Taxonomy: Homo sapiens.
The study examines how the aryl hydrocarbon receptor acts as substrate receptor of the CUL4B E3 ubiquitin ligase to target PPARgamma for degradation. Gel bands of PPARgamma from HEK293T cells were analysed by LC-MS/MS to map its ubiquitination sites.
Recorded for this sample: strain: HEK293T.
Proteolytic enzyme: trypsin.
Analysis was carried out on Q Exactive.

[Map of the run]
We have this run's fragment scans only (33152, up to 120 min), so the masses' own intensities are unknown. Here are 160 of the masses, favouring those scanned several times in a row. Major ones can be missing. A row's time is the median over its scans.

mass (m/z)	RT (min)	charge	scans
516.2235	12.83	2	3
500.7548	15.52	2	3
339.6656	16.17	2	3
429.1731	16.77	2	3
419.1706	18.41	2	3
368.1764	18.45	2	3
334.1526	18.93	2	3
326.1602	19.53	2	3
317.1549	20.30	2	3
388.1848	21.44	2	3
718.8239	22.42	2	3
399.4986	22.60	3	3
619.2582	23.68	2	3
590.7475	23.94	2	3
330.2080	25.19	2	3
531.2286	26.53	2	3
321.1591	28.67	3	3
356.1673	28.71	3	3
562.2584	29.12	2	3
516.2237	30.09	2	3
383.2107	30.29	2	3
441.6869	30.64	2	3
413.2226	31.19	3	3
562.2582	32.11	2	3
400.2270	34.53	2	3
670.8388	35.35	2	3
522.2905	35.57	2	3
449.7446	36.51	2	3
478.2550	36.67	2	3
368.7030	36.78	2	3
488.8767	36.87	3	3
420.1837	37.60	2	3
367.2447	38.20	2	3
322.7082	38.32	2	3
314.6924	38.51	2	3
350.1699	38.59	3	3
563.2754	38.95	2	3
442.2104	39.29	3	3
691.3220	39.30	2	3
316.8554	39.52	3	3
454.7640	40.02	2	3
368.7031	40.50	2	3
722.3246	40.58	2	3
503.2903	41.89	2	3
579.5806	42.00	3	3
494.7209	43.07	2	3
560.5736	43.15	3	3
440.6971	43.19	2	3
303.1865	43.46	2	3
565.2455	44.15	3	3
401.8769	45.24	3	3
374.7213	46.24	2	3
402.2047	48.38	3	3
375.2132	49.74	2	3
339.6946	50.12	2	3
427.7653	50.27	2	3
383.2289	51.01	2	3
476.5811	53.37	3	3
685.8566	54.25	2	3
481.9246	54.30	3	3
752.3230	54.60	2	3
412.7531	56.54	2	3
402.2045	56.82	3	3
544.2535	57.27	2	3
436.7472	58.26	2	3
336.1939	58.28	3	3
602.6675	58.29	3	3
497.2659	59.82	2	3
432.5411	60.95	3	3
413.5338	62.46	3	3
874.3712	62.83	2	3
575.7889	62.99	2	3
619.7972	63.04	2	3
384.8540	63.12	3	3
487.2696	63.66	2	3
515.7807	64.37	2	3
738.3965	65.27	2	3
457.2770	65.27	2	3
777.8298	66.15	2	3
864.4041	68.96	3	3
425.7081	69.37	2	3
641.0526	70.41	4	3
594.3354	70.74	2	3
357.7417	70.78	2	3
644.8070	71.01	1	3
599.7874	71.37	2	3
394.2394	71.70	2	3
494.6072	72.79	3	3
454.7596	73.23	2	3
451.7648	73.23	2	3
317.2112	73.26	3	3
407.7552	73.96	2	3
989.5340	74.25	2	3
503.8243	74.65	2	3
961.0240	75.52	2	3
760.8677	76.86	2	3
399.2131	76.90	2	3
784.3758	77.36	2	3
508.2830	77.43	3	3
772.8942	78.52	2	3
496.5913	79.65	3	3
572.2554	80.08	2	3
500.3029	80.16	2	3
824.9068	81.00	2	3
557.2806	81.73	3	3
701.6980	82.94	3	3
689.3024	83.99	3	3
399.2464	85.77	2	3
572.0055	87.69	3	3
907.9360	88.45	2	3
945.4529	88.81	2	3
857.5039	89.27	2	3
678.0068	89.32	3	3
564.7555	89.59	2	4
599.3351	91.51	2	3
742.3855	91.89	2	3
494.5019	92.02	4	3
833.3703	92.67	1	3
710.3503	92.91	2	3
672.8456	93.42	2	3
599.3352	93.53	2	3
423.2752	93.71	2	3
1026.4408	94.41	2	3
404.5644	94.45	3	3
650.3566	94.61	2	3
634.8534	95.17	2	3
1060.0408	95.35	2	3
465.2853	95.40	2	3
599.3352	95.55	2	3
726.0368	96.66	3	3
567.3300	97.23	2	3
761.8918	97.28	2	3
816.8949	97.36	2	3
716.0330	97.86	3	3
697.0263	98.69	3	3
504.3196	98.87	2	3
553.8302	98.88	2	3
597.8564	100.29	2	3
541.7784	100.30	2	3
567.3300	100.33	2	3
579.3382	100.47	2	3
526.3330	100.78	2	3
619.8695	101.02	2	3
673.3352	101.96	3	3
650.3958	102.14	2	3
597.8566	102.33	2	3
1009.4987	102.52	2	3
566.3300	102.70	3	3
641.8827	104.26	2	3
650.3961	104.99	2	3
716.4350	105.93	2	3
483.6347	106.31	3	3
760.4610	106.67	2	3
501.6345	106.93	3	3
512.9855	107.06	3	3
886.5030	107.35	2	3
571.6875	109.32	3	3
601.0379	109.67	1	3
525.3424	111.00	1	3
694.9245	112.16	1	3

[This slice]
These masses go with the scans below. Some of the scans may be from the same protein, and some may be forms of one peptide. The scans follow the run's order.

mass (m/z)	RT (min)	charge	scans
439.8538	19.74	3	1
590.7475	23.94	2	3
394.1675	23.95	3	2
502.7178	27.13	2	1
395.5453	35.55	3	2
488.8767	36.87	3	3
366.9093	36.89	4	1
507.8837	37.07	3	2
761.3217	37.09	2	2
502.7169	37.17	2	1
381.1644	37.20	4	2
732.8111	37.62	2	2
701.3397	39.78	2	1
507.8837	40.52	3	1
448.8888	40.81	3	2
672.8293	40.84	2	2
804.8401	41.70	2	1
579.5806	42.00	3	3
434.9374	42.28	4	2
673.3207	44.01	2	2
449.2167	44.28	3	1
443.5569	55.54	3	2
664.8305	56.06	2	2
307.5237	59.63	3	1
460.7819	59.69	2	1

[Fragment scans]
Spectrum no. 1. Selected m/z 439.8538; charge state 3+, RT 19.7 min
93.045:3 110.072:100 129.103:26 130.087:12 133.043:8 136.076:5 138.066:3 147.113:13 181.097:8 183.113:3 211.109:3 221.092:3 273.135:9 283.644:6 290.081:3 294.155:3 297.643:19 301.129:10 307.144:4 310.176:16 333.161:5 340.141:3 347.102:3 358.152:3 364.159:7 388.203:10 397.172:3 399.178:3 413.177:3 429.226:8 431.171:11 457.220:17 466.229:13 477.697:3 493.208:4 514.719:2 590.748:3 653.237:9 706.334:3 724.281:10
Peak identities: 110.07 is immonium H, 129.10 is y1-H2O, 297.64 is b5^2, 457.22 is b4, 147.11 is y1, 130.09 is y1-NH3, 431.17 is y7^2, 301.13 is b2, 724.28 is y6, 653.24 is y5, 273.14 is a2, 429.23 is a4, 133.04 is immonium C(cam), 136.08 is immonium Y, 333.16 is b6^2, 493.21 is y4, 307.14 is y2, 358.15 is b3, 294.16 is GVH internal, 290.08 is C[Carbamidomethyl]E internal, 221.09 is YG internal, 347.10 is C[Carbamidomethyl]EG internal, 340.14 is b3-H2O, 590.75 is y10^2, 477.70 is b8^2, 413.18 is b7^2
Potential peptides:
1) HYGVHAC[Carbamidomethyl]EGC[Carbamidomethyl]K, probability 0.99
Protein: Peroxisome proliferator-activated receptor gamma (PPARG, P37231) (or a close relative)

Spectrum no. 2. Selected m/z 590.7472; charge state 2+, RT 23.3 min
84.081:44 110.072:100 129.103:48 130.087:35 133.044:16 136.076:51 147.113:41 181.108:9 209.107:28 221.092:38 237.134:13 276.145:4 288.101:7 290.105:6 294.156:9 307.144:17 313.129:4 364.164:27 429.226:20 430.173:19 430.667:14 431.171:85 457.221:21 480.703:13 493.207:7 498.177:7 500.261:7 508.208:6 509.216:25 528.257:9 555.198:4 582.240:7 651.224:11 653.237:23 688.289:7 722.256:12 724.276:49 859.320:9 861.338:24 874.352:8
Against scan 1, this peptide measures about 137.06 Da lighter. Shared peaks include scan 1's y1, y2, y4, y5, y6 and y7^2. Shifted by that mass: scan 1's b3 to 221.09 (b2 here).
Peak identities: 110.07 is immonium H, 431.17 is y7^2, 136.08 is immonium Y, 724.28 is y6, 129.10 is y1-H2O, 84.08 is immonium K-NH3, 147.11 is y1, 221.09 is b2, 130.09 is y1-NH3, 364.16 is y3, 509.22 is y9^2, 861.34 is y7, 653.24 is y5, 457.22 is b4, 429.23 is a4, 307.14 is y2, 133.04 is immonium C(cam), 480.70 is y8^2, 237.13 is VH internal, 528.26 is b5, 294.16 is GVH internal, 874.35 is b8, 500.26 is a5, 493.21 is y4, 498.18 is HAC[Carbamidomethyl]E internal, 582.24 is p-NH3^2, 688.29 is b6
Potential peptides:
1) YGVHAC[Carbamidomethyl]EGC[Carbamidomethyl]K, probability 0.99
Protein: Peroxisome proliferator-activated receptor gamma (PPARG, P37231) (or a close relative)

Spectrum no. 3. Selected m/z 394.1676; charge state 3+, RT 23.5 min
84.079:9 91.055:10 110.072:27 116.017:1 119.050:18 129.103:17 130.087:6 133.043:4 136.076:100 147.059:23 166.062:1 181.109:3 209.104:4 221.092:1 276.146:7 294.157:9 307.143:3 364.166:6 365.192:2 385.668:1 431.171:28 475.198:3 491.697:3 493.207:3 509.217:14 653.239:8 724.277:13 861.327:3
Same neutral mass as scan 2, at another charge and at about the same time. The peaks in common include that scan's y2, y3, y4, y5, y6, y7, y7^2 and y9^2.
Peak identities: 136.08 is immonium Y, 431.17 is y7^2, 110.07 is immonium H, 129.10 is y1-H2O, 509.22 is y9^2, 724.28 is y6, 84.08 is immonium K-NH3, 294.16 is GVH internal, 653.24 is y5, 364.17 is y3, 130.09 is y1-NH3, 133.04 is immonium C(cam), 209.10 is HA internal, 861.33 is y7, 493.21 is y4, 475.20 is y4-H2O, 307.14 is y2, 181.11 is HA-CO internal, 365.19 is GVHA internal, 221.09 is b2
Potential peptides:
1) YGVHAC[Carbamidomethyl]EGC[Carbamidomethyl]K, probability 0.99
Protein: Peroxisome proliferator-activated receptor gamma (PPARG, P37231) (or a close relative)

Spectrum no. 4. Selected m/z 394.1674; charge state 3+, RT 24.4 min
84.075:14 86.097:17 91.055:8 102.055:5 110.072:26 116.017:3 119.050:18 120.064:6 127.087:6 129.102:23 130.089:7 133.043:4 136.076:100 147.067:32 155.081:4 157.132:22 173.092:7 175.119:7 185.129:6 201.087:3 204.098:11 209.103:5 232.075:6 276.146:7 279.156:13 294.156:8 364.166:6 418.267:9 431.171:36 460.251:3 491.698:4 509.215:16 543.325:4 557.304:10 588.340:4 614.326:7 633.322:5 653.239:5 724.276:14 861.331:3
The same neutral mass as scan 2, at another charge. The peaks in common include scan 2's y3, y5, y6, y7, y7^2 and y9^2.
Peak identities: 136.08 is immonium Y, 431.17 is y7^2, 110.07 is immonium H, 129.10 is y1-H2O, 509.22 is y9^2, 724.28 is y6, 294.16 is GVH internal, 364.17 is y3, 232.08 is AC[Carbamidomethyl] internal, 209.10 is HA internal, 102.06 is immonium E, 653.24 is y5, 133.04 is immonium C(cam), 861.33 is y7
Potential peptides:
1) YGVHAC[Carbamidomethyl]EGC[Carbamidomethyl]K, probability 0.99
Protein: Peroxisome proliferator-activated receptor gamma (PPARG, P37231) (or a close relative)

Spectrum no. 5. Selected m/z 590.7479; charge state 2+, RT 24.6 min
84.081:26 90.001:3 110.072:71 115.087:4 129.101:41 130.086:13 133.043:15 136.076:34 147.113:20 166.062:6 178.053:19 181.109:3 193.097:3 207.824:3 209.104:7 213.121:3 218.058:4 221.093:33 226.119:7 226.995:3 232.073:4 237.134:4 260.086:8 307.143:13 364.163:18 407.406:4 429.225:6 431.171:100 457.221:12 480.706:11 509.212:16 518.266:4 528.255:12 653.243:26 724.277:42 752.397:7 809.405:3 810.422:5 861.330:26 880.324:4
Same neutral mass as scan 3, at another charge. Recurring here: that scan's b2, y2, y3, y5, y6, y7, y7^2 and y9^2.
Peak identities: 431.17 is y7^2, 110.07 is immonium H, 724.28 is y6, 129.10 is y1-H2O, 136.08 is immonium Y, 221.09 is b2, 861.33 is y7, 84.08 is immonium K-NH3, 653.24 is y5, 147.11 is y1, 364.16 is y3, 509.21 is y9^2, 133.04 is immonium C(cam), 307.14 is y2, 130.09 is y1-NH3, 528.26 is b5, 457.22 is b4, 480.71 is y8^2, 209.10 is HA internal, 429.23 is a4, 237.13 is VH internal, 218.06 is GC[Carbamidomethyl] internal, 181.11 is HA-CO internal, 193.10 is a2
Potential peptides:
1) YGVHAC[Carbamidomethyl]EGC[Carbamidomethyl]K, probability 0.99
Protein: Peroxisome proliferator-activated receptor gamma (PPARG, P37231) (or a close relative)

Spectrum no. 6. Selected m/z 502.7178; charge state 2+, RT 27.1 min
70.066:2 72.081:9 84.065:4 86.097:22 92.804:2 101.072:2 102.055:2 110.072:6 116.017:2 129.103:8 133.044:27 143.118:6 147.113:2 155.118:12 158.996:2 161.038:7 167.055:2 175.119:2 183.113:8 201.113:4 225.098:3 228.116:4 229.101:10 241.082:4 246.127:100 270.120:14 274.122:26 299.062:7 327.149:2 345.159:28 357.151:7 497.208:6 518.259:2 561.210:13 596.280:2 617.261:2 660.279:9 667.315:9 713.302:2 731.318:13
Peak identities: 246.13 is a2, 345.16 is b3, 133.04 is a1, 274.12 is b2, 86.10 is immonium L/I, 270.12 is y2, 731.32 is y7, 561.21 is y5, 72.08 is immonium V, 660.28 is y6, 667.32 is y7-CH4SO, 357.15 is y3, 497.21 is y5-CH4SO, 110.07 is immonium H, 225.10 is SH internal, 596.28 is y6-CH4SO, 327.15 is b3-H2O, 713.30 is y7-H2O
Potential peptides:
1) C[Carbamidomethyl]LAVGM[Oxidation]SHN, probability 0.99
Protein: Peroxisome proliferator-activated receptor gamma (PPARG, P37231)

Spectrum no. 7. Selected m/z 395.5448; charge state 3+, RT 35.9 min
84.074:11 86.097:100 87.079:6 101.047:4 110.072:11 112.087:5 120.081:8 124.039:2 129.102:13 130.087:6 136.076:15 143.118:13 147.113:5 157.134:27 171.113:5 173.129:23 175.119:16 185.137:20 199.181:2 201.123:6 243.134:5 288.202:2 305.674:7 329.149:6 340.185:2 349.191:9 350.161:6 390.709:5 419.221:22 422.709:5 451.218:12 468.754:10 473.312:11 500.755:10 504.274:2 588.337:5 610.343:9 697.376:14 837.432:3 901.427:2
Peak identities: 86.10 is immonium L/I, 157.13 is a2, 419.22 is y8-CH4SO^2, 175.12 is y1, 697.38 is y6, 143.12 is AV-CO internal, 451.22 is y8^2, 110.07 is immonium H, 500.76 is y9^2, 468.75 is y9-CH4SO^2, 610.34 is y5, 349.19 is y6^2, 305.67 is y5^2, 390.71 is y7-CH4SO^2, 422.71 is y7^2, 112.09 is immonium R-NH3, 171.11 is AV internal, 837.43 is y8-CH4SO, 901.43 is y8, 288.20 is y2, 340.19 is y6-H2O^2
Potential peptides:
1) LAVGM[Oxidation]SHNAIR, probability 0.99
Protein: Peroxisome proliferator-activated receptor gamma (PPARG, P37231)

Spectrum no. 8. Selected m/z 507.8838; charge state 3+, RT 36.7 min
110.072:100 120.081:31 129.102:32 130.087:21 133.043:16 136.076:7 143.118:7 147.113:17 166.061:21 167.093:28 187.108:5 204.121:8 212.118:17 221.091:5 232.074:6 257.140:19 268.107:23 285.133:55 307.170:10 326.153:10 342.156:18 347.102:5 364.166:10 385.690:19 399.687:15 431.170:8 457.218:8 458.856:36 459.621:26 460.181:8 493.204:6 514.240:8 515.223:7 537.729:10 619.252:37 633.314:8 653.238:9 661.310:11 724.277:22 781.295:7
Against scan 1, the neutral mass is about 204.09 Da heavier. Recurring here: that scan's y1, y4, y5, y6 and y7^2. Moved by the same mass, divided by the ion's charge: that scan's b4 to 661.31 (b6 here), b5^2 to 399.69 (b7^2 here), b7^2 to 515.22 (b9^2 here).
Peak identities: 110.07 is immonium H, 129.10 is y1-H2O, 120.08 is immonium F, 724.28 is y6, 130.09 is y1-NH3, 342.16 is b3, 147.11 is y1, 133.04 is immonium C(cam), 399.69 is b7^2, 661.31 is b6, 364.17 is y3, 653.24 is y5, 431.17 is y7^2, 457.22 is HYGV internal, 633.31 is a6, 136.08 is immonium Y, 515.22 is b9^2, 493.20 is y4, 347.10 is C[Carbamidomethyl]EG internal
Potential peptides:
1) GFHYGVHAC[Carbamidomethyl]EGC[Carbamidomethyl]K, probability 0.99
Protein: Peroxisome proliferator-activated receptor gamma (PPARG, P37231) (or a close relative)

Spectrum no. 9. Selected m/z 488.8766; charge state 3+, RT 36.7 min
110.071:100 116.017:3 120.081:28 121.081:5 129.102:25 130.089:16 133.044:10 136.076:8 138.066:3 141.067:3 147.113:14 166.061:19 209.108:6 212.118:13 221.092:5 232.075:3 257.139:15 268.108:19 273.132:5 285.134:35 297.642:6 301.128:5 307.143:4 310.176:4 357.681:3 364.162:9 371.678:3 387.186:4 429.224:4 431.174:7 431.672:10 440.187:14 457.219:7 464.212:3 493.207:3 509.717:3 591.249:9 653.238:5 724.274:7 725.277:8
Against scan 8, this peptide measures about 57.02 Da lighter. The peaks in common include scan 8's y1, y3, y4, y5, y6 and y7^2. Moved by the same mass: scan 8's b3 to 285.13 (b2 here).
Peak identities: 110.07 is immonium H, 285.13 is b2, 120.08 is immonium F, 129.10 is y1-H2O, 257.14 is a2, 147.11 is y1, 133.04 is immonium C(cam), 364.16 is y3, 136.08 is immonium Y, 724.27 is y6, 457.22 is HYGV internal, 431.17 is y7^2, 301.13 is HY internal, 221.09 is YG internal, 273.13 is HY-CO internal, 653.24 is y5, 307.14 is y2, 493.21 is y4, 232.08 is AC[Carbamidomethyl] internal
Potential peptides:
1) FHYGVHAC[Carbamidomethyl]EGC[Carbamidomethyl]K, probability 0.99
Protein: Peroxisome proliferator-activated receptor gamma (PPARG, P37231) (or a close relative)

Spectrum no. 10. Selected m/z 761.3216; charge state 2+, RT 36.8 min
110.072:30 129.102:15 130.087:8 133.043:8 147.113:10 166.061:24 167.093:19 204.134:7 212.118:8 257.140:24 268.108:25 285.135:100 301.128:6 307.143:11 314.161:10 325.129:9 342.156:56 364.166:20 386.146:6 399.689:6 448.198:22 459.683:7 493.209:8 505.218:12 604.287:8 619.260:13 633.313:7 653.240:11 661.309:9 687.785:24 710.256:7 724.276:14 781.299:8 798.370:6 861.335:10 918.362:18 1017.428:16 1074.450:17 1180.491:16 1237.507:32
The same neutral mass as scan 8, in a different charge state and at about the same time. The peaks in common include that scan's b3, b6, b7^2, y1, y3, y4, y5 and y6.
Peak identities: 342.16 is b3, 110.07 is immonium H, 448.20 is FHY internal, 364.17 is y3, 1180.49 is y10, 1017.43 is y9, 129.10 is y1-H2O, 724.28 is y6, 505.22 is b4, 307.14 is y2, 653.24 is y5, 147.11 is y1, 861.34 is y7, 314.16 is a3, 661.31 is b6, 130.09 is y1-NH3, 493.21 is y4, 133.04 is immonium C(cam), 633.31 is a6, 798.37 is b7, 399.69 is b7^2
Potential peptides:
1) GFHYGVHAC[Carbamidomethyl]EGC[Carbamidomethyl]K, probability 0.90
2) GFHYVGHAC[Carbamidomethyl]EGC[Carbamidomethyl]K, probability 0.10
Two adjacent residues could be the other way round.
Protein: Peroxisome proliferator-activated receptor gamma (PPARG, P37231) (or a close relative)

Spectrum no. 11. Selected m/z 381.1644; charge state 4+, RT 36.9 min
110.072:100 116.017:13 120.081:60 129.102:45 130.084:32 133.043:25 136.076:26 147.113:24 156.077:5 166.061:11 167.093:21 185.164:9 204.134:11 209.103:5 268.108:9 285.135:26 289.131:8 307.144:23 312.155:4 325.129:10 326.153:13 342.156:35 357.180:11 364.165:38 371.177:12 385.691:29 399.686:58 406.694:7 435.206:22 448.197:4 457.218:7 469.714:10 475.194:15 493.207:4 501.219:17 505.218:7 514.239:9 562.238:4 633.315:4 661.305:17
The same neutral mass as scan 10, at another charge and at about the same time. Shared peaks include scan 10's b3, b4, b6, b7^2, y1, y2, y3 and y4.
Peak identities: 110.07 is immonium H, 120.08 is immonium F, 399.69 is b7^2, 129.10 is y1-H2O, 364.17 is y3, 342.16 is b3, 130.08 is y1-NH3, 136.08 is immonium Y, 285.14 is FH internal, 133.04 is immonium C(cam), 147.11 is y1, 307.14 is y2, 435.21 is b8^2, 661.31 is b6, 475.19 is y4-H2O, 289.13 is y2-H2O, 505.22 is b4, 457.22 is HYGV internal, 209.10 is HA internal, 633.32 is a6, 493.21 is y4, 562.24 is b5, 448.20 is FHY internal
Potential peptides:
1) GFHYGVHAC[Carbamidomethyl]EGC[Carbamidomethyl]K, probability 0.99
Protein: Peroxisome proliferator-activated receptor gamma (PPARG, P37231) (or a close relative)

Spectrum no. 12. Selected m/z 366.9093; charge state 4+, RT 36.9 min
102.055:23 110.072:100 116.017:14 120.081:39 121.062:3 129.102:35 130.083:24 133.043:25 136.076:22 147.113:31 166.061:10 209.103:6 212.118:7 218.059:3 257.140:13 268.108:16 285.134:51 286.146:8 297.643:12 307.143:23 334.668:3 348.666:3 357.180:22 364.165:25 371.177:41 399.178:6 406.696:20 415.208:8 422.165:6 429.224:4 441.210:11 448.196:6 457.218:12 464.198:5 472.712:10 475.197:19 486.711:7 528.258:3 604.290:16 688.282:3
The same neutral mass as scan 9, at another charge and at about the same time. Shared peaks include that scan's b2, y1, y2 and y3.
Peak identities: 110.07 is immonium H, 285.13 is b2, 371.18 is b6^2, 120.08 is immonium F, 129.10 is y1-H2O, 147.11 is y1, 133.04 is immonium C(cam), 364.17 is y3, 102.06 is immonium E, 307.14 is y2, 136.08 is immonium Y, 406.70 is b7^2, 475.20 is y4-H2O, 604.29 is b5, 257.14 is a2, 457.22 is HYGV internal, 486.71 is b8^2, 422.17 is y7-H2O^2, 209.10 is HA internal, 448.20 is b3, 218.06 is GC[Carbamidomethyl] internal
Potential peptides:
1) FHYGVHAC[Carbamidomethyl]EGC[Carbamidomethyl]K, probability 0.99
Protein: Peroxisome proliferator-activated receptor gamma (PPARG, P37231) (or a close relative)

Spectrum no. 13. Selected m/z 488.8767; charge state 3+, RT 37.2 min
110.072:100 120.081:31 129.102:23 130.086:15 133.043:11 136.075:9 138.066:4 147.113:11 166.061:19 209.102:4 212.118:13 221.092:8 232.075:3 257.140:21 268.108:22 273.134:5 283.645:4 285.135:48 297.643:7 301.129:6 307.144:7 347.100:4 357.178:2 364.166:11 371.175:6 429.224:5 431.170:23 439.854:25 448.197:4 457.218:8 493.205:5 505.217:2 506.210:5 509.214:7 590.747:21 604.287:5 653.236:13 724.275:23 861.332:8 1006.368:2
Same neutral mass as scan 12, at another charge and at about the same time. Shared peaks include that scan's b2, b3, b5, b6^2, y1, y2 and y3.
Peak identities: 110.07 is immonium H, 285.14 is b2, 120.08 is immonium F, 439.85 is y11^3, 431.17 is y7^2, 724.28 is y6, 129.10 is y1-H2O, 590.75 is y10^2, 257.14 is a2, 130.09 is y1-NH3, 653.24 is y5, 364.17 is y3, 147.11 is y1, 133.04 is immonium C(cam), 136.08 is immonium Y, 861.33 is y7, 457.22 is HYGV internal, 221.09 is YG internal, 307.14 is y2, 509.21 is y9^2, 371.18 is b6^2, 301.13 is HY internal, 493.21 is y4, 273.13 is HY-CO internal, 604.29 is b5, 209.10 is HA internal, 448.20 is b3, 347.10 is C[Carbamidomethyl]EG internal, 232.08 is AC[Carbamidomethyl] internal, 505.22 is b4
Potential peptides:
1) FHYGVHAC[Carbamidomethyl]EGC[Carbamidomethyl]K, probability 0.99
Protein: Peroxisome proliferator-activated receptor gamma (PPARG, P37231) (or a close relative)

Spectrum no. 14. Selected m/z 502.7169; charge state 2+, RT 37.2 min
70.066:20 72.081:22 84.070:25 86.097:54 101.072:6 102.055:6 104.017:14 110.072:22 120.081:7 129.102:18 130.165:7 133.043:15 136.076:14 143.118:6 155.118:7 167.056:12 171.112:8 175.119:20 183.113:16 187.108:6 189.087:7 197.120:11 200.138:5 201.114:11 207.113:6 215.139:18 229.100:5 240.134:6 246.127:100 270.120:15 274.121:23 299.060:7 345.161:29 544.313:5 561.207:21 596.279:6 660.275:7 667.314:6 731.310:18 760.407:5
The same precursor as scan 6, but 10 min later. Recurring here: that scan's b2, b3, y2, y5, y6 and y7.
Peak identities: 246.13 is a2, 86.10 is immonium L/I, 345.16 is b3, 274.12 is b2, 110.07 is immonium H, 72.08 is immonium V, 561.21 is y5, 731.31 is y7, 133.04 is a1, 270.12 is y2, 171.11 is AV internal, 660.28 is y6, 667.31 is y7-CH4SO, 143.12 is AV-CO internal, 596.28 is y6-CH4SO
Potential peptides:
1) C[Carbamidomethyl]LAVGM[Oxidation]SHN, probability 0.95
Protein: Peroxisome proliferator-activated receptor gamma (PPARG, P37231)

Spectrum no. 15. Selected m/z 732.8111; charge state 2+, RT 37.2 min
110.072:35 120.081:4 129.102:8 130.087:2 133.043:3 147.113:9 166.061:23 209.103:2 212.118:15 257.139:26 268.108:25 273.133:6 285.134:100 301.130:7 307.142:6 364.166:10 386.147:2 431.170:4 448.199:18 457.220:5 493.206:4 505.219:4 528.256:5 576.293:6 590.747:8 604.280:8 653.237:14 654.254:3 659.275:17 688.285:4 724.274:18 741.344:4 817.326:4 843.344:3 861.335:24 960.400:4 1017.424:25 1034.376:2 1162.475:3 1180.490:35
The same neutral mass as scan 9, at another charge and at about the same time. Shared peaks include that scan's b2, y1, y2, y3, y4, y5, y6 and y7^2.
Peak identities: 285.13 is b2, 1180.49 is y10, 110.07 is immonium H, 257.14 is a2, 1017.42 is y9, 861.34 is y7, 448.20 is b3, 724.27 is y6, 659.28 is y11^2, 653.24 is y5, 364.17 is y3, 147.11 is y1, 129.10 is y1-H2O, 604.28 is b5, 590.75 is y10^2, 301.13 is HY internal, 307.14 is y2, 576.29 is a5, 273.13 is HY-CO internal, 457.22 is HYGV internal, 741.34 is b6, 493.21 is y4, 120.08 is immonium F, 960.40 is y8, 505.22 is b4, 431.17 is y7^2, 133.04 is immonium C(cam), 1162.48 is y10-H2O, 130.09 is y1-NH3, 209.10 is HA internal
Potential peptides:
1) FHYGVHAC[Carbamidomethyl]EGC[Carbamidomethyl]K, probability 0.99
Protein: Peroxisome proliferator-activated receptor gamma (PPARG, P37231) (or a close relative)

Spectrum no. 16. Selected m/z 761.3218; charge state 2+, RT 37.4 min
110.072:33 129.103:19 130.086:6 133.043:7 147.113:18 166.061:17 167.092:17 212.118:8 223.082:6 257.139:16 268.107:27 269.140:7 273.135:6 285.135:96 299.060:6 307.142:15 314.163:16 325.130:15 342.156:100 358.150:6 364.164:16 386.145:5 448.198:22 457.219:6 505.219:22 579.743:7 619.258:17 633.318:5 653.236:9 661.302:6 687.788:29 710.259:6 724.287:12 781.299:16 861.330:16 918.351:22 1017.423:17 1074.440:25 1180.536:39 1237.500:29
The same precursor as scan 10. Shared peaks include scan 10's b6, y1, y2, y3, y5, y6, y7 and y9.
Peak identities: 342.16 is b3, 110.07 is immonium H, 448.20 is FHY internal, 505.22 is b4, 129.10 is y1-H2O, 147.11 is y1, 1017.42 is y9, 861.33 is y7, 364.16 is y3, 314.16 is a3, 307.14 is y2, 724.29 is y6, 653.24 is y5, 579.74 is b10^2, 133.04 is immonium C(cam), 130.09 is y1-NH3, 358.15 is HYG internal, 457.22 is HYGV internal, 661.30 is b6, 633.32 is a6
Potential peptides:
1) GFHYGVHAC[Carbamidomethyl]EGC[Carbamidomethyl]K, probability 0.98
Protein: Peroxisome proliferator-activated receptor gamma (PPARG, P37231) (or a close relative)

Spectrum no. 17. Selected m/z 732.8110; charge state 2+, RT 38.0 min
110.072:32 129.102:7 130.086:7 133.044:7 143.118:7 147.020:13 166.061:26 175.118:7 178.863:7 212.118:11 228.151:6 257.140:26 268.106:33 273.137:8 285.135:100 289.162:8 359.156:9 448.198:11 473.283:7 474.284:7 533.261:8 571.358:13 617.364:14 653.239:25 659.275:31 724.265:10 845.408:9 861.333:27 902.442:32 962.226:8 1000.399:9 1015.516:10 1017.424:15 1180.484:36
Same precursor as scan 15. Recurring here: that scan's b2, b3, y5, y7, y9, y10 and y11^2.
Peak identities: 285.14 is b2, 1180.48 is y10, 110.07 is immonium H, 659.28 is y11^2, 861.33 is y7, 257.14 is a2, 653.24 is y5, 1017.42 is y9, 448.20 is b3, 1000.40 is y9-NH3, 133.04 is immonium C(cam), 130.09 is y1-NH3, 129.10 is y1-H2O
Potential peptides:
1) FHYGVHAC[Carbamidomethyl]EGC[Carbamidomethyl]K, probability 0.99
Protein: Peroxisome proliferator-activated receptor gamma (PPARG, P37231) (or a close relative)

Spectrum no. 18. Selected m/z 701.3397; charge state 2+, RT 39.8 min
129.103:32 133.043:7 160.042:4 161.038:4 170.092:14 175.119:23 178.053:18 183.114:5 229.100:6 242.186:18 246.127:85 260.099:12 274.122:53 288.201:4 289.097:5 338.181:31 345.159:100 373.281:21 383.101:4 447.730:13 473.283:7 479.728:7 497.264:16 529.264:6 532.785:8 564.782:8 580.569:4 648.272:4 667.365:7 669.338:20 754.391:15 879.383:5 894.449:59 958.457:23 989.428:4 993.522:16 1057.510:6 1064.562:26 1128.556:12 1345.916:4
Compared with scan 6, this peptide measures about 397.24 Da heavier. The peaks in common include scan 6's b2 and b3. Moved by the same mass: scan 6's y2 to 667.37 (y5 here), y3 to 754.39 (y6 here), y5 to 958.46 (y8 here), y6 to 1057.51 (y9 here), y7 to 1128.56 (y10 here).
Peak identities: 345.16 is b3, 246.13 is a2, 894.45 is y8-CH4SO, 274.12 is b2, 1064.56 is y10-CH4SO, 175.12 is y1, 958.46 is y8, 669.34 is p-CH4SO^2, 993.52 is y9-CH4SO, 497.26 is y9-CH4SO^2, 754.39 is y6, 447.73 is y8-CH4SO^2, 1128.56 is y10, 532.79 is y10-CH4SO^2, 564.78 is y10^2, 479.73 is y8^2, 473.28 is y4, 667.37 is y5, 133.04 is a1, 1057.51 is y9, 529.26 is y9^2, 288.20 is y2
Potential peptides:
1) C[Carbamidomethyl]LAVGM[Oxidation]SH[Carbamidomethyl]NAIR, probability 0.90
Protein: Peroxisome proliferator-activated receptor gamma (PPARG, P37231)

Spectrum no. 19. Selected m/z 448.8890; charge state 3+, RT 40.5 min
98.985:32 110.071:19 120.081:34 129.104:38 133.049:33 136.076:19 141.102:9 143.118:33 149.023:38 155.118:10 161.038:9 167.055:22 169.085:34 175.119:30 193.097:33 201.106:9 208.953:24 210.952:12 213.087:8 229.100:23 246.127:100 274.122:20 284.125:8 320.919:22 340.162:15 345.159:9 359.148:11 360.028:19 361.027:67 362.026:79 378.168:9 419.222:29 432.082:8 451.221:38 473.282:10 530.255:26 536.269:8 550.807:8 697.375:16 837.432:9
Against scan 18, this peptide measures about 57.02 Da lighter. The peaks in common include that scan's b2, b3, y1 and y4. Moved by the same mass, divided by the ion's charge: that scan's y6 to 697.38, y8^2 to 451.22, y10^2 to 536.27.
Peak identities: 246.13 is a2, 451.22 is y8^2, 175.12 is y1, 419.22 is y8-CH4SO^2, 274.12 is b2, 110.07 is immonium H, 697.38 is y6, 473.28 is y4, 345.16 is b3, 837.43 is y8-CH4SO, 536.27 is y10^2
Potential peptides:
1) C[Carbamidomethyl]LAVGM[Oxidation]SHNAIR, probability 0.99
Protein: Peroxisome proliferator-activated receptor gamma (PPARG, P37231)

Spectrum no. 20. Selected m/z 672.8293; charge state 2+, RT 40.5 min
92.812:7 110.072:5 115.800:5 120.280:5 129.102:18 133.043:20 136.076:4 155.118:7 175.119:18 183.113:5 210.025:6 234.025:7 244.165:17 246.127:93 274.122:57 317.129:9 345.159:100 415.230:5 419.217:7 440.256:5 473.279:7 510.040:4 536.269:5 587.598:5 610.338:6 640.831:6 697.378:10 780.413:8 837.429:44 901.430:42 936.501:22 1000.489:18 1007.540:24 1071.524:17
The same neutral mass as scan 19, in a different charge state and at about the same time. The peaks in common include scan 19's b2, b3, y1, y4, y6 and y10^2.
Peak identities: 345.16 is b3, 246.13 is a2, 274.12 is b2, 837.43 is y8-CH4SO, 901.43 is y8, 1007.54 is y10-CH4SO, 936.50 is y9-CH4SO, 133.04 is a1, 175.12 is y1, 1000.49 is y9, 1071.52 is y10, 697.38 is y6, 780.41 is y7-CH4SO, 473.28 is y4, 640.83 is p-CH4SO^2, 610.34 is y5, 536.27 is y10^2, 110.07 is immonium H
Potential peptides:
1) C[Carbamidomethyl]LAVGM[Oxidation]SHNAIR, probability 0.99
Protein: Peroxisome proliferator-activated receptor gamma (PPARG, P37231)

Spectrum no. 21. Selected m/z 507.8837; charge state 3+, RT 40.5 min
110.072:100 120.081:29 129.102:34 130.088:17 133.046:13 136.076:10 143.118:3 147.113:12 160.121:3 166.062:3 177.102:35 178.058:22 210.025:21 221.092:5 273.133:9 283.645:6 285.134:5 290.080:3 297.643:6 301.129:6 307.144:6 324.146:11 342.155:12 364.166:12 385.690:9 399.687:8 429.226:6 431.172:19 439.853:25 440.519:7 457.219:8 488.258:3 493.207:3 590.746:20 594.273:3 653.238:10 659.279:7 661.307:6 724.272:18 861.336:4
Same neutral mass as scan 16, at another charge, but 3 min later. The peaks in common include that scan's b3, b6, y1, y2, y3, y5, y6 and y7.
Peak identities: 110.07 is immonium H, 177.10 is a2, 129.10 is y1-H2O, 120.08 is immonium F, 439.85 is y11^3, 590.75 is y10^2, 431.17 is y7^2, 724.27 is y6, 130.09 is y1-NH3, 147.11 is y1, 342.16 is b3, 364.17 is y3, 324.15 is b3-H2O, 653.24 is y5, 136.08 is immonium Y, 273.13 is HY-CO internal, 457.22 is HYGV internal, 399.69 is b7^2, 659.28 is y11^2, 301.13 is HY internal, 307.14 is y2, 661.31 is b6, 285.13 is FH internal, 221.09 is YG internal, 861.34 is y7, 493.21 is y4, 290.08 is C[Carbamidomethyl]E internal
Potential peptides:
1) GFHYGVHAC[Carbamidomethyl]EGC[Carbamidomethyl]K, probability 0.99
Protein: Peroxisome proliferator-activated receptor gamma (PPARG, P37231) (or a close relative)

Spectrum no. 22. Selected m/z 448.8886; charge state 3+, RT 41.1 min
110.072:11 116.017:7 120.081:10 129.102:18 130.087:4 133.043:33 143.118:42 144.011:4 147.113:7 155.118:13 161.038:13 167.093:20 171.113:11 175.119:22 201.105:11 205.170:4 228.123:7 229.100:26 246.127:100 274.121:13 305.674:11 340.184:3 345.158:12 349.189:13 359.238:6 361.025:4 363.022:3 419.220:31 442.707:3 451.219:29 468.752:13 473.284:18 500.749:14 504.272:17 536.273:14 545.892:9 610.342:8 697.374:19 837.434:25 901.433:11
The same neutral mass as scan 20, in a different charge state. The peaks in common include that scan's b2, b3, y1, y4, y5, y6, y8 and y10^2.
Peak identities: 246.13 is a2, 143.12 is AV-CO internal, 133.04 is a1, 419.22 is y8-CH4SO^2, 451.22 is y8^2, 837.43 is y8-CH4SO, 175.12 is y1, 697.37 is y6, 473.28 is y4, 504.27 is y10-CH4SO^2, 536.27 is y10^2, 500.75 is y9^2, 468.75 is y9-CH4SO^2, 349.19 is y6^2, 274.12 is b2, 345.16 is b3, 901.43 is y8, 305.67 is y5^2, 171.11 is AV internal, 110.07 is immonium H, 610.34 is y5, 359.24 is y3, 340.18 is y6-H2O^2, 442.71 is y8-NH3^2
Potential peptides:
1) C[Carbamidomethyl]LAVGM[Oxidation]SHNAIR, probability 0.99
Protein: Peroxisome proliferator-activated receptor gamma (PPARG, P37231)

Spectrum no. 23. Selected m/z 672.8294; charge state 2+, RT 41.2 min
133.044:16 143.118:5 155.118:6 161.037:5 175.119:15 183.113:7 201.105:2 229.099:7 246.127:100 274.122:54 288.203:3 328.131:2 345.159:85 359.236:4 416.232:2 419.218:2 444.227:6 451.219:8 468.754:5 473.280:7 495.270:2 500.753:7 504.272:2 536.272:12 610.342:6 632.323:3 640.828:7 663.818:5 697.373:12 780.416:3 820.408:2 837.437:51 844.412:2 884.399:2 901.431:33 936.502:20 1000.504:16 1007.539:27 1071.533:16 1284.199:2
The same precursor as scan 20. Shared peaks include scan 20's y1, y4, y5, y6, y8, y9, y10 and y10^2.
Peak identities: 246.13 is a2, 345.16 is b3, 274.12 is b2, 837.44 is y8-CH4SO, 901.43 is y8, 1007.54 is y10-CH4SO, 936.50 is y9-CH4SO, 133.04 is a1, 1000.50 is y9, 1071.53 is y10, 175.12 is y1, 536.27 is y10^2, 697.37 is y6, 451.22 is y8^2, 500.75 is y9^2, 640.83 is p-CH4SO^2, 473.28 is y4, 610.34 is y5, 444.23 is b4, 468.75 is y9-CH4SO^2, 663.82 is p-H2O^2, 359.24 is y3, 780.42 is y7-CH4SO, 288.20 is y2, 844.41 is y7, 419.22 is y8-CH4SO^2, 884.40 is y8-NH3, 504.27 is y10-CH4SO^2, 416.23 is a4
Potential peptides:
1) C[Carbamidomethyl]LAVGM[Oxidation]SHNAIR, probability 0.99
Protein: Peroxisome proliferator-activated receptor gamma (PPARG, P37231)

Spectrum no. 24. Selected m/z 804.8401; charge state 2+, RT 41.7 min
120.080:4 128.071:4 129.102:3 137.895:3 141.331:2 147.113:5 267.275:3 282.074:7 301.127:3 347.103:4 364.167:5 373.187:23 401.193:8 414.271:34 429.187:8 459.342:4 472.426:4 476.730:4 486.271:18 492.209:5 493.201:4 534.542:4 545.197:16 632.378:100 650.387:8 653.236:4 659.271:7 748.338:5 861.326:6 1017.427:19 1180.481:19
Relative to scan 8, this peptide measures about 87.04 Da heavier. Shared peaks include that scan's y1, y3, y4 and y5. Shifted by that mass: scan 8's b3 to 429.19 (b4 here), b6 to 748.34 (b7 here).
Peak identities: 1180.48 is y10, 1017.43 is y9, 429.19 is b4, 401.19 is a4, 659.27 is y11^2, 861.33 is y7, 748.34 is b7, 364.17 is y3, 147.11 is y1, 653.24 is y5, 493.20 is y4, 347.10 is C[Carbamidomethyl]EG internal, 120.08 is immonium F, 129.10 is y1-H2O
Potential peptides:
1) SGFHYGVHAC[Carbamidomethyl]EGC[Carbamidomethyl]K, probability 0.99
Protein: Peroxisome proliferator-activated receptor gamma (PPARG, P37231) (or a close relative)

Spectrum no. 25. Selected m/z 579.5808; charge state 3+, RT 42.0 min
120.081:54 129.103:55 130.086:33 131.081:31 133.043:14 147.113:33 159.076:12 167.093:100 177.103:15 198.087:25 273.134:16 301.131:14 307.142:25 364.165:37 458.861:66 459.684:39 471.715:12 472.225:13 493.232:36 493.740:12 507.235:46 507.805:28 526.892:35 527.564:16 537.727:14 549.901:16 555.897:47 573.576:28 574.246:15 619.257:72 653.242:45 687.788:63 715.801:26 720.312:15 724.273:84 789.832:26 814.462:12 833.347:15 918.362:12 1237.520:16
Against scan 24, this peptide measures about 128.05 Da heavier. The peaks in common include scan 24's y1, y3 and y5.
Peak identities: 724.27 is y6, 619.26 is y10^2, 687.79 is y11^2, 129.10 is y1-H2O, 120.08 is immonium F, 507.24 is b9^2, 653.24 is y5, 459.68 is y7^2, 364.17 is y3, 526.89 is y13^3, 147.11 is y1, 130.09 is y1-NH3, 131.08 is a2, 573.58 is p-H2O^3, 789.83 is y13^2, 715.80 is b13^2, 307.14 is y2, 198.09 is b3-H2O, 1237.52 is y10, 273.13 is HY-CO internal, 720.31 is b7, 833.35 is y14^2, 537.73 is y9^2, 301.13 is HY internal, 133.04 is immonium C(cam), 918.36 is y7, 159.08 is b2
Potential peptides:
1) ASGFHYGVH[Carbamidomethyl]AC[Carbamidomethyl]EGC[Carbamidomethyl]K, probability 0.90
Protein: Peroxisome proliferator-activated receptor gamma (PPARG, P37231) (or a close relative)

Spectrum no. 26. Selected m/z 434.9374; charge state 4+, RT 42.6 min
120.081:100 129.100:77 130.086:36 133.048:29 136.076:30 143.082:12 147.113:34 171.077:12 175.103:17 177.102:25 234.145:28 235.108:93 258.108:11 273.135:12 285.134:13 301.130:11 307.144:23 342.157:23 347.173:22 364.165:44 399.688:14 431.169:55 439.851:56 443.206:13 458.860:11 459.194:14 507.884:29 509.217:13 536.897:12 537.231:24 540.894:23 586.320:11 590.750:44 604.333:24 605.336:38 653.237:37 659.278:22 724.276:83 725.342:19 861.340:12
Peak identities: none made
Potential peptides: not identified

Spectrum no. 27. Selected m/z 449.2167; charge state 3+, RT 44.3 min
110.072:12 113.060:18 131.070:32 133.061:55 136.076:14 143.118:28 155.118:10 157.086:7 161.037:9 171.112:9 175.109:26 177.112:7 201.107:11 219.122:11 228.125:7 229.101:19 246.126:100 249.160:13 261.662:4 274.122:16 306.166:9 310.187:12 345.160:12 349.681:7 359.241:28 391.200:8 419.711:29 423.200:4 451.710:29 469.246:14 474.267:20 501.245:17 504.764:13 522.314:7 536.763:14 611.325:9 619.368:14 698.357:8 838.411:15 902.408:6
Relative to scan 19, the neutral mass is about 0.98 Da heavier. Recurring here: scan 19's b2 and b3. Moved by the same mass, divided by the ion's charge: that scan's y4 to 474.27, y6 to 698.36, y8^2 to 451.71, y10^2 to 536.76.
Peak identities: 246.13 is a2, 419.71 is y8-CH4SO^2, 451.71 is y8^2, 143.12 is AV-CO internal, 359.24 is y3, 474.27 is y4, 501.25 is b5, 274.12 is b2, 838.41 is y8-CH4SO, 536.76 is y10^2, 504.76 is y10-CH4SO^2, 110.07 is immonium H, 345.16 is b3, 306.17 is y5^2, 171.11 is AV internal, 611.33 is y5, 698.36 is y6, 391.20 is y7-CH4SO^2, 349.68 is y6^2, 902.41 is y8, 423.20 is y7^2
Potential peptides:
1) C[Carbamidomethyl]LAVGM[Oxidation]SHN[Deamidated]AIR, probability 0.99
Protein: Peroxisome proliferator-activated receptor gamma (PPARG, P37231)

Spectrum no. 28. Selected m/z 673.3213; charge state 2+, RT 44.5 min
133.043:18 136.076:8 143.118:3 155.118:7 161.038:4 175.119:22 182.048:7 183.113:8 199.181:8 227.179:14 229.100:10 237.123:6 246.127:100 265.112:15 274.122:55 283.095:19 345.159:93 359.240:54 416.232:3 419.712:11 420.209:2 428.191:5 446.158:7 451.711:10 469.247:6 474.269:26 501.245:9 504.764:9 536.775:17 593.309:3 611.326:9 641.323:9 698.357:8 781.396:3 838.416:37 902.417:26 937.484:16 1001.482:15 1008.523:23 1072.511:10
Same neutral mass as scan 27, in a different charge state and at about the same time. Shared peaks include that scan's b3, b5, y3, y4, y5, y6, y8 and y8^2.
Peak identities: 246.13 is a2, 345.16 is b3, 274.12 is b2, 359.24 is y3, 838.42 is y8-CH4SO, 902.42 is y8, 474.27 is y4, 1008.52 is y10-CH4SO, 175.12 is y1, 133.04 is a1, 937.48 is y9-CH4SO, 1001.48 is y9, 419.71 is y8-CH4SO^2, 1072.51 is y10, 451.71 is y8^2, 611.33 is y5, 641.32 is p-CH4SO^2, 501.25 is b5, 698.36 is y6, 593.31 is y11^2, 781.40 is y7-CH4SO
Potential peptides:
1) C[Carbamidomethyl]LAVGM[Oxidation]SHN[Deamidated]AIR, probability 0.99
Protein: Peroxisome proliferator-activated receptor gamma (PPARG, P37231)

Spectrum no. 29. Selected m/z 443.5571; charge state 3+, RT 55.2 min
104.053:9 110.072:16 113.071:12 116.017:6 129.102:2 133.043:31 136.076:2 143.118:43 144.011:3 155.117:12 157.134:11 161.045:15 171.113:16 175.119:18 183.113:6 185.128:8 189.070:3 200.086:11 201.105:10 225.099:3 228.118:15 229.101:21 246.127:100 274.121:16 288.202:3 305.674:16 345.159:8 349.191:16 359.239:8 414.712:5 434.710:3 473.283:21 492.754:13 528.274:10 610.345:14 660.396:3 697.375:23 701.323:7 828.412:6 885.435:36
Against scan 22, this peptide measures about 15.99 Da lighter. Shared peaks include that scan's b3, y1, y3, y4, y5, y5^2, y6 and y6^2. Moved by the same mass, divided by the ion's charge: that scan's y8 to 885.44, y9^2 to 492.75, y10^2 to 528.27.
Peak identities: 246.13 is a2, 143.12 is AV-CO internal, 885.44 is y8, 133.04 is a1, 697.38 is y6, 473.28 is y4, 175.12 is y1, 110.07 is immonium H, 305.67 is y5^2, 274.12 is b2, 349.19 is y6^2, 171.11 is AV internal, 610.35 is y5, 492.75 is y9^2, 157.13 is LA-CO internal, 528.27 is y10^2, 104.05 is immonium M, 185.13 is LA internal, 345.16 is b3, 359.24 is y3, 828.41 is y7, 414.71 is y7^2, 434.71 is y8-NH3^2, 189.07 is GM internal, 225.10 is SH internal, 288.20 is y2
Potential peptides:
1) C[Carbamidomethyl]LAVGMSHNAIR, probability 0.99
Protein: Peroxisome proliferator-activated receptor gamma (PPARG, P37231)

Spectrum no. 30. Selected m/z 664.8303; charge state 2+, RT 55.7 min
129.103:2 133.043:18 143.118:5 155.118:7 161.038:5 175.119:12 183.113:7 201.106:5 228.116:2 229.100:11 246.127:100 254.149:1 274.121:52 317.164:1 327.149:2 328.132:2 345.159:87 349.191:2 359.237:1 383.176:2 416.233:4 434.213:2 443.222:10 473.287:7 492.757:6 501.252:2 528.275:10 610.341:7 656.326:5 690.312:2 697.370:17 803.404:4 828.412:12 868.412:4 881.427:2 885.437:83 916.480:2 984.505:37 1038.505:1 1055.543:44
The same neutral mass as scan 29, in a different charge state. The peaks in common include that scan's y4, y5, y6, y6^2, y7, y8, y9^2 and y10^2.
Peak identities: 246.13 is a2, 345.16 is b3, 885.44 is y8, 274.12 is b2, 1055.54 is y10, 984.51 is y9, 133.04 is a1, 697.37 is y6, 175.12 is y1, 828.41 is y7, 528.28 is y10^2, 443.22 is y8^2, 473.29 is y4, 610.34 is y5, 492.76 is y9^2, 656.33 is p-NH3^2, 868.41 is y8-NH3, 434.21 is y8-H2O^2, 327.15 is b3-H2O, 349.19 is y6^2, 501.25 is b5, 359.24 is y3, 1038.51 is y10-NH3, 317.16 is a3
Potential peptides:
1) C[Carbamidomethyl]LAVGMSHNAIR, probability 0.99
Protein: Peroxisome proliferator-activated receptor gamma (PPARG, P37231)

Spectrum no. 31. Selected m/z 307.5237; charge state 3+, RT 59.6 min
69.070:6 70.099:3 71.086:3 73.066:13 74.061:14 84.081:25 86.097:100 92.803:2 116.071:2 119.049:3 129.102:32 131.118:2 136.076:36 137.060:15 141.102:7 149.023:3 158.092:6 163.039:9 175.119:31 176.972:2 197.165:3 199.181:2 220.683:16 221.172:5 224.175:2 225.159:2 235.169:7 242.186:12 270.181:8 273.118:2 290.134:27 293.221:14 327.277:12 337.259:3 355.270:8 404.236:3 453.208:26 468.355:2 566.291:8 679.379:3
Peak identities: 86.10 is immonium L/I, 136.08 is immonium Y, 175.12 is y1, 453.21 is y3, 84.08 is immonium K-NH3, 242.19 is b2, 327.28 is a3, 355.27 is b3, 566.29 is y4, 158.09 is y1-NH3, 679.38 is y5, 337.26 is b3-H2O, 404.24 is y6^2, 273.12 is y2-NH3, 224.18 is b2-H2O, 468.36 is b4, 225.16 is b2-NH3
Potential peptides:
1) LKLIYDR, probability 0.98
Protein: Peroxisome proliferator-activated receptor gamma (PPARG, P37231)

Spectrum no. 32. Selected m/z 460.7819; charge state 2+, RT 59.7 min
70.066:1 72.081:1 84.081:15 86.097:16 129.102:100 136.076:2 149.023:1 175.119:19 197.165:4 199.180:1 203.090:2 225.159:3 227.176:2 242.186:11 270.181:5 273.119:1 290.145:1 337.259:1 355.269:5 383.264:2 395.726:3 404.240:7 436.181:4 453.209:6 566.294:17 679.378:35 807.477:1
The same neutral mass as scan 31, in a different charge state and at about the same time. Recurring here: scan 31's b2, b3, y1, y3, y4, y5 and y6^2.
Peak identities: 679.38 is y5, 175.12 is y1, 566.29 is y4, 86.10 is immonium L/I, 84.08 is immonium K-NH3, 242.19 is b2, 404.24 is y6^2, 453.21 is y3, 355.27 is b3, 436.18 is y3-NH3, 395.73 is y6-NH3^2, 225.16 is b2-NH3, 136.08 is immonium Y, 227.18 is LI internal, 807.48 is y6, 273.12 is y2-NH3, 290.15 is y2, 199.18 is LI-CO internal, 337.26 is b3-H2O
Potential peptides:
1) LKLIYDR, probability 0.99
Protein: Peroxisome proliferator-activated receptor gamma (PPARG, P37231)

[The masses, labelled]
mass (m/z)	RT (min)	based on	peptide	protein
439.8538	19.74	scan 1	HYGVHAC[Carbamidomethyl]EGC[Carbamidomethyl]K	PPARG (or a close relative)
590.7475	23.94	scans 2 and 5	YGVHAC[Carbamidomethyl]EGC[Carbamidomethyl]K	PPARG (or a close relative)
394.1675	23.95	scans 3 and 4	YGVHAC[Carbamidomethyl]EGC[Carbamidomethyl]K	PPARG (or a close relative)
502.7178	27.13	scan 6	C[Carbamidomethyl]LAVGM[Oxidation]SHN	PPARG
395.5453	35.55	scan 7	LAVGM[Oxidation]SHNAIR	PPARG
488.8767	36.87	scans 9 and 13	FHYGVHAC[Carbamidomethyl]EGC[Carbamidomethyl]K	PPARG (or a close relative)
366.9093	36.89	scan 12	FHYGVHAC[Carbamidomethyl]EGC[Carbamidomethyl]K	PPARG (or a close relative)
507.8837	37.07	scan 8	GFHYGVHAC[Carbamidomethyl]EGC[Carbamidomethyl]K	PPARG (or a close relative)
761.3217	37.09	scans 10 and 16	GFHYGVHAC[Carbamidomethyl]EGC[Carbamidomethyl]K	PPARG (or a close relative)
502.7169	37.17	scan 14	C[Carbamidomethyl]LAVGM[Oxidation]SHN	PPARG
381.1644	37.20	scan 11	GFHYGVHAC[Carbamidomethyl]EGC[Carbamidomethyl]K	PPARG (or a close relative)
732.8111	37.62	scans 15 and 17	FHYGVHAC[Carbamidomethyl]EGC[Carbamidomethyl]K	PPARG (or a close relative)
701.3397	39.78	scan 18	C[Carbamidomethyl]LAVGM[Oxidation]SH[Carbamidomethyl]NAIR	PPARG
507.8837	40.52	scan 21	GFHYGVHAC[Carbamidomethyl]EGC[Carbamidomethyl]K	PPARG (or a close relative)
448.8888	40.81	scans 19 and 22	C[Carbamidomethyl]LAVGM[Oxidation]SHNAIR	PPARG
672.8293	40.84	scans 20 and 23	C[Carbamidomethyl]LAVGM[Oxidation]SHNAIR	PPARG
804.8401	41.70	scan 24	SGFHYGVHAC[Carbamidomethyl]EGC[Carbamidomethyl]K	PPARG (or a close relative)
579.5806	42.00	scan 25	ASGFHYGVH[Carbamidomethyl]AC[Carbamidomethyl]EGC[Carbamidomethyl]K	PPARG (or a close relative)
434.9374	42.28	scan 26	unknown	-
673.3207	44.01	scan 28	C[Carbamidomethyl]LAVGM[Oxidation]SHN[Deamidated]AIR	PPARG
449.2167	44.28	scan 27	C[Carbamidomethyl]LAVGM[Oxidation]SHN[Deamidated]AIR	PPARG
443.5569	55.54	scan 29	C[Carbamidomethyl]LAVGMSHNAIR	PPARG
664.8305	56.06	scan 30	C[Carbamidomethyl]LAVGMSHNAIR	PPARG
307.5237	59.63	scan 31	LKLIYDR	PPARG
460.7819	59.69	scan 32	LKLIYDR	PPARG

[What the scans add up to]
- Scans 1, 2, 3, 4, 5, 6, 7, 8, 9, 10, 11, 12, 13, 14, 15, 16, 17, 18, 19, 20, 21, 22, 23, 24, 25, 27, 28, 29, 30, 31 and 32: 10 peptides of Peroxisome proliferator-activated receptor gamma (PPARG, P37231). These scans cover residues 146-160, 169-175 and 198-209 of its 505 residues. 6 of the peptides could also come from a close relative.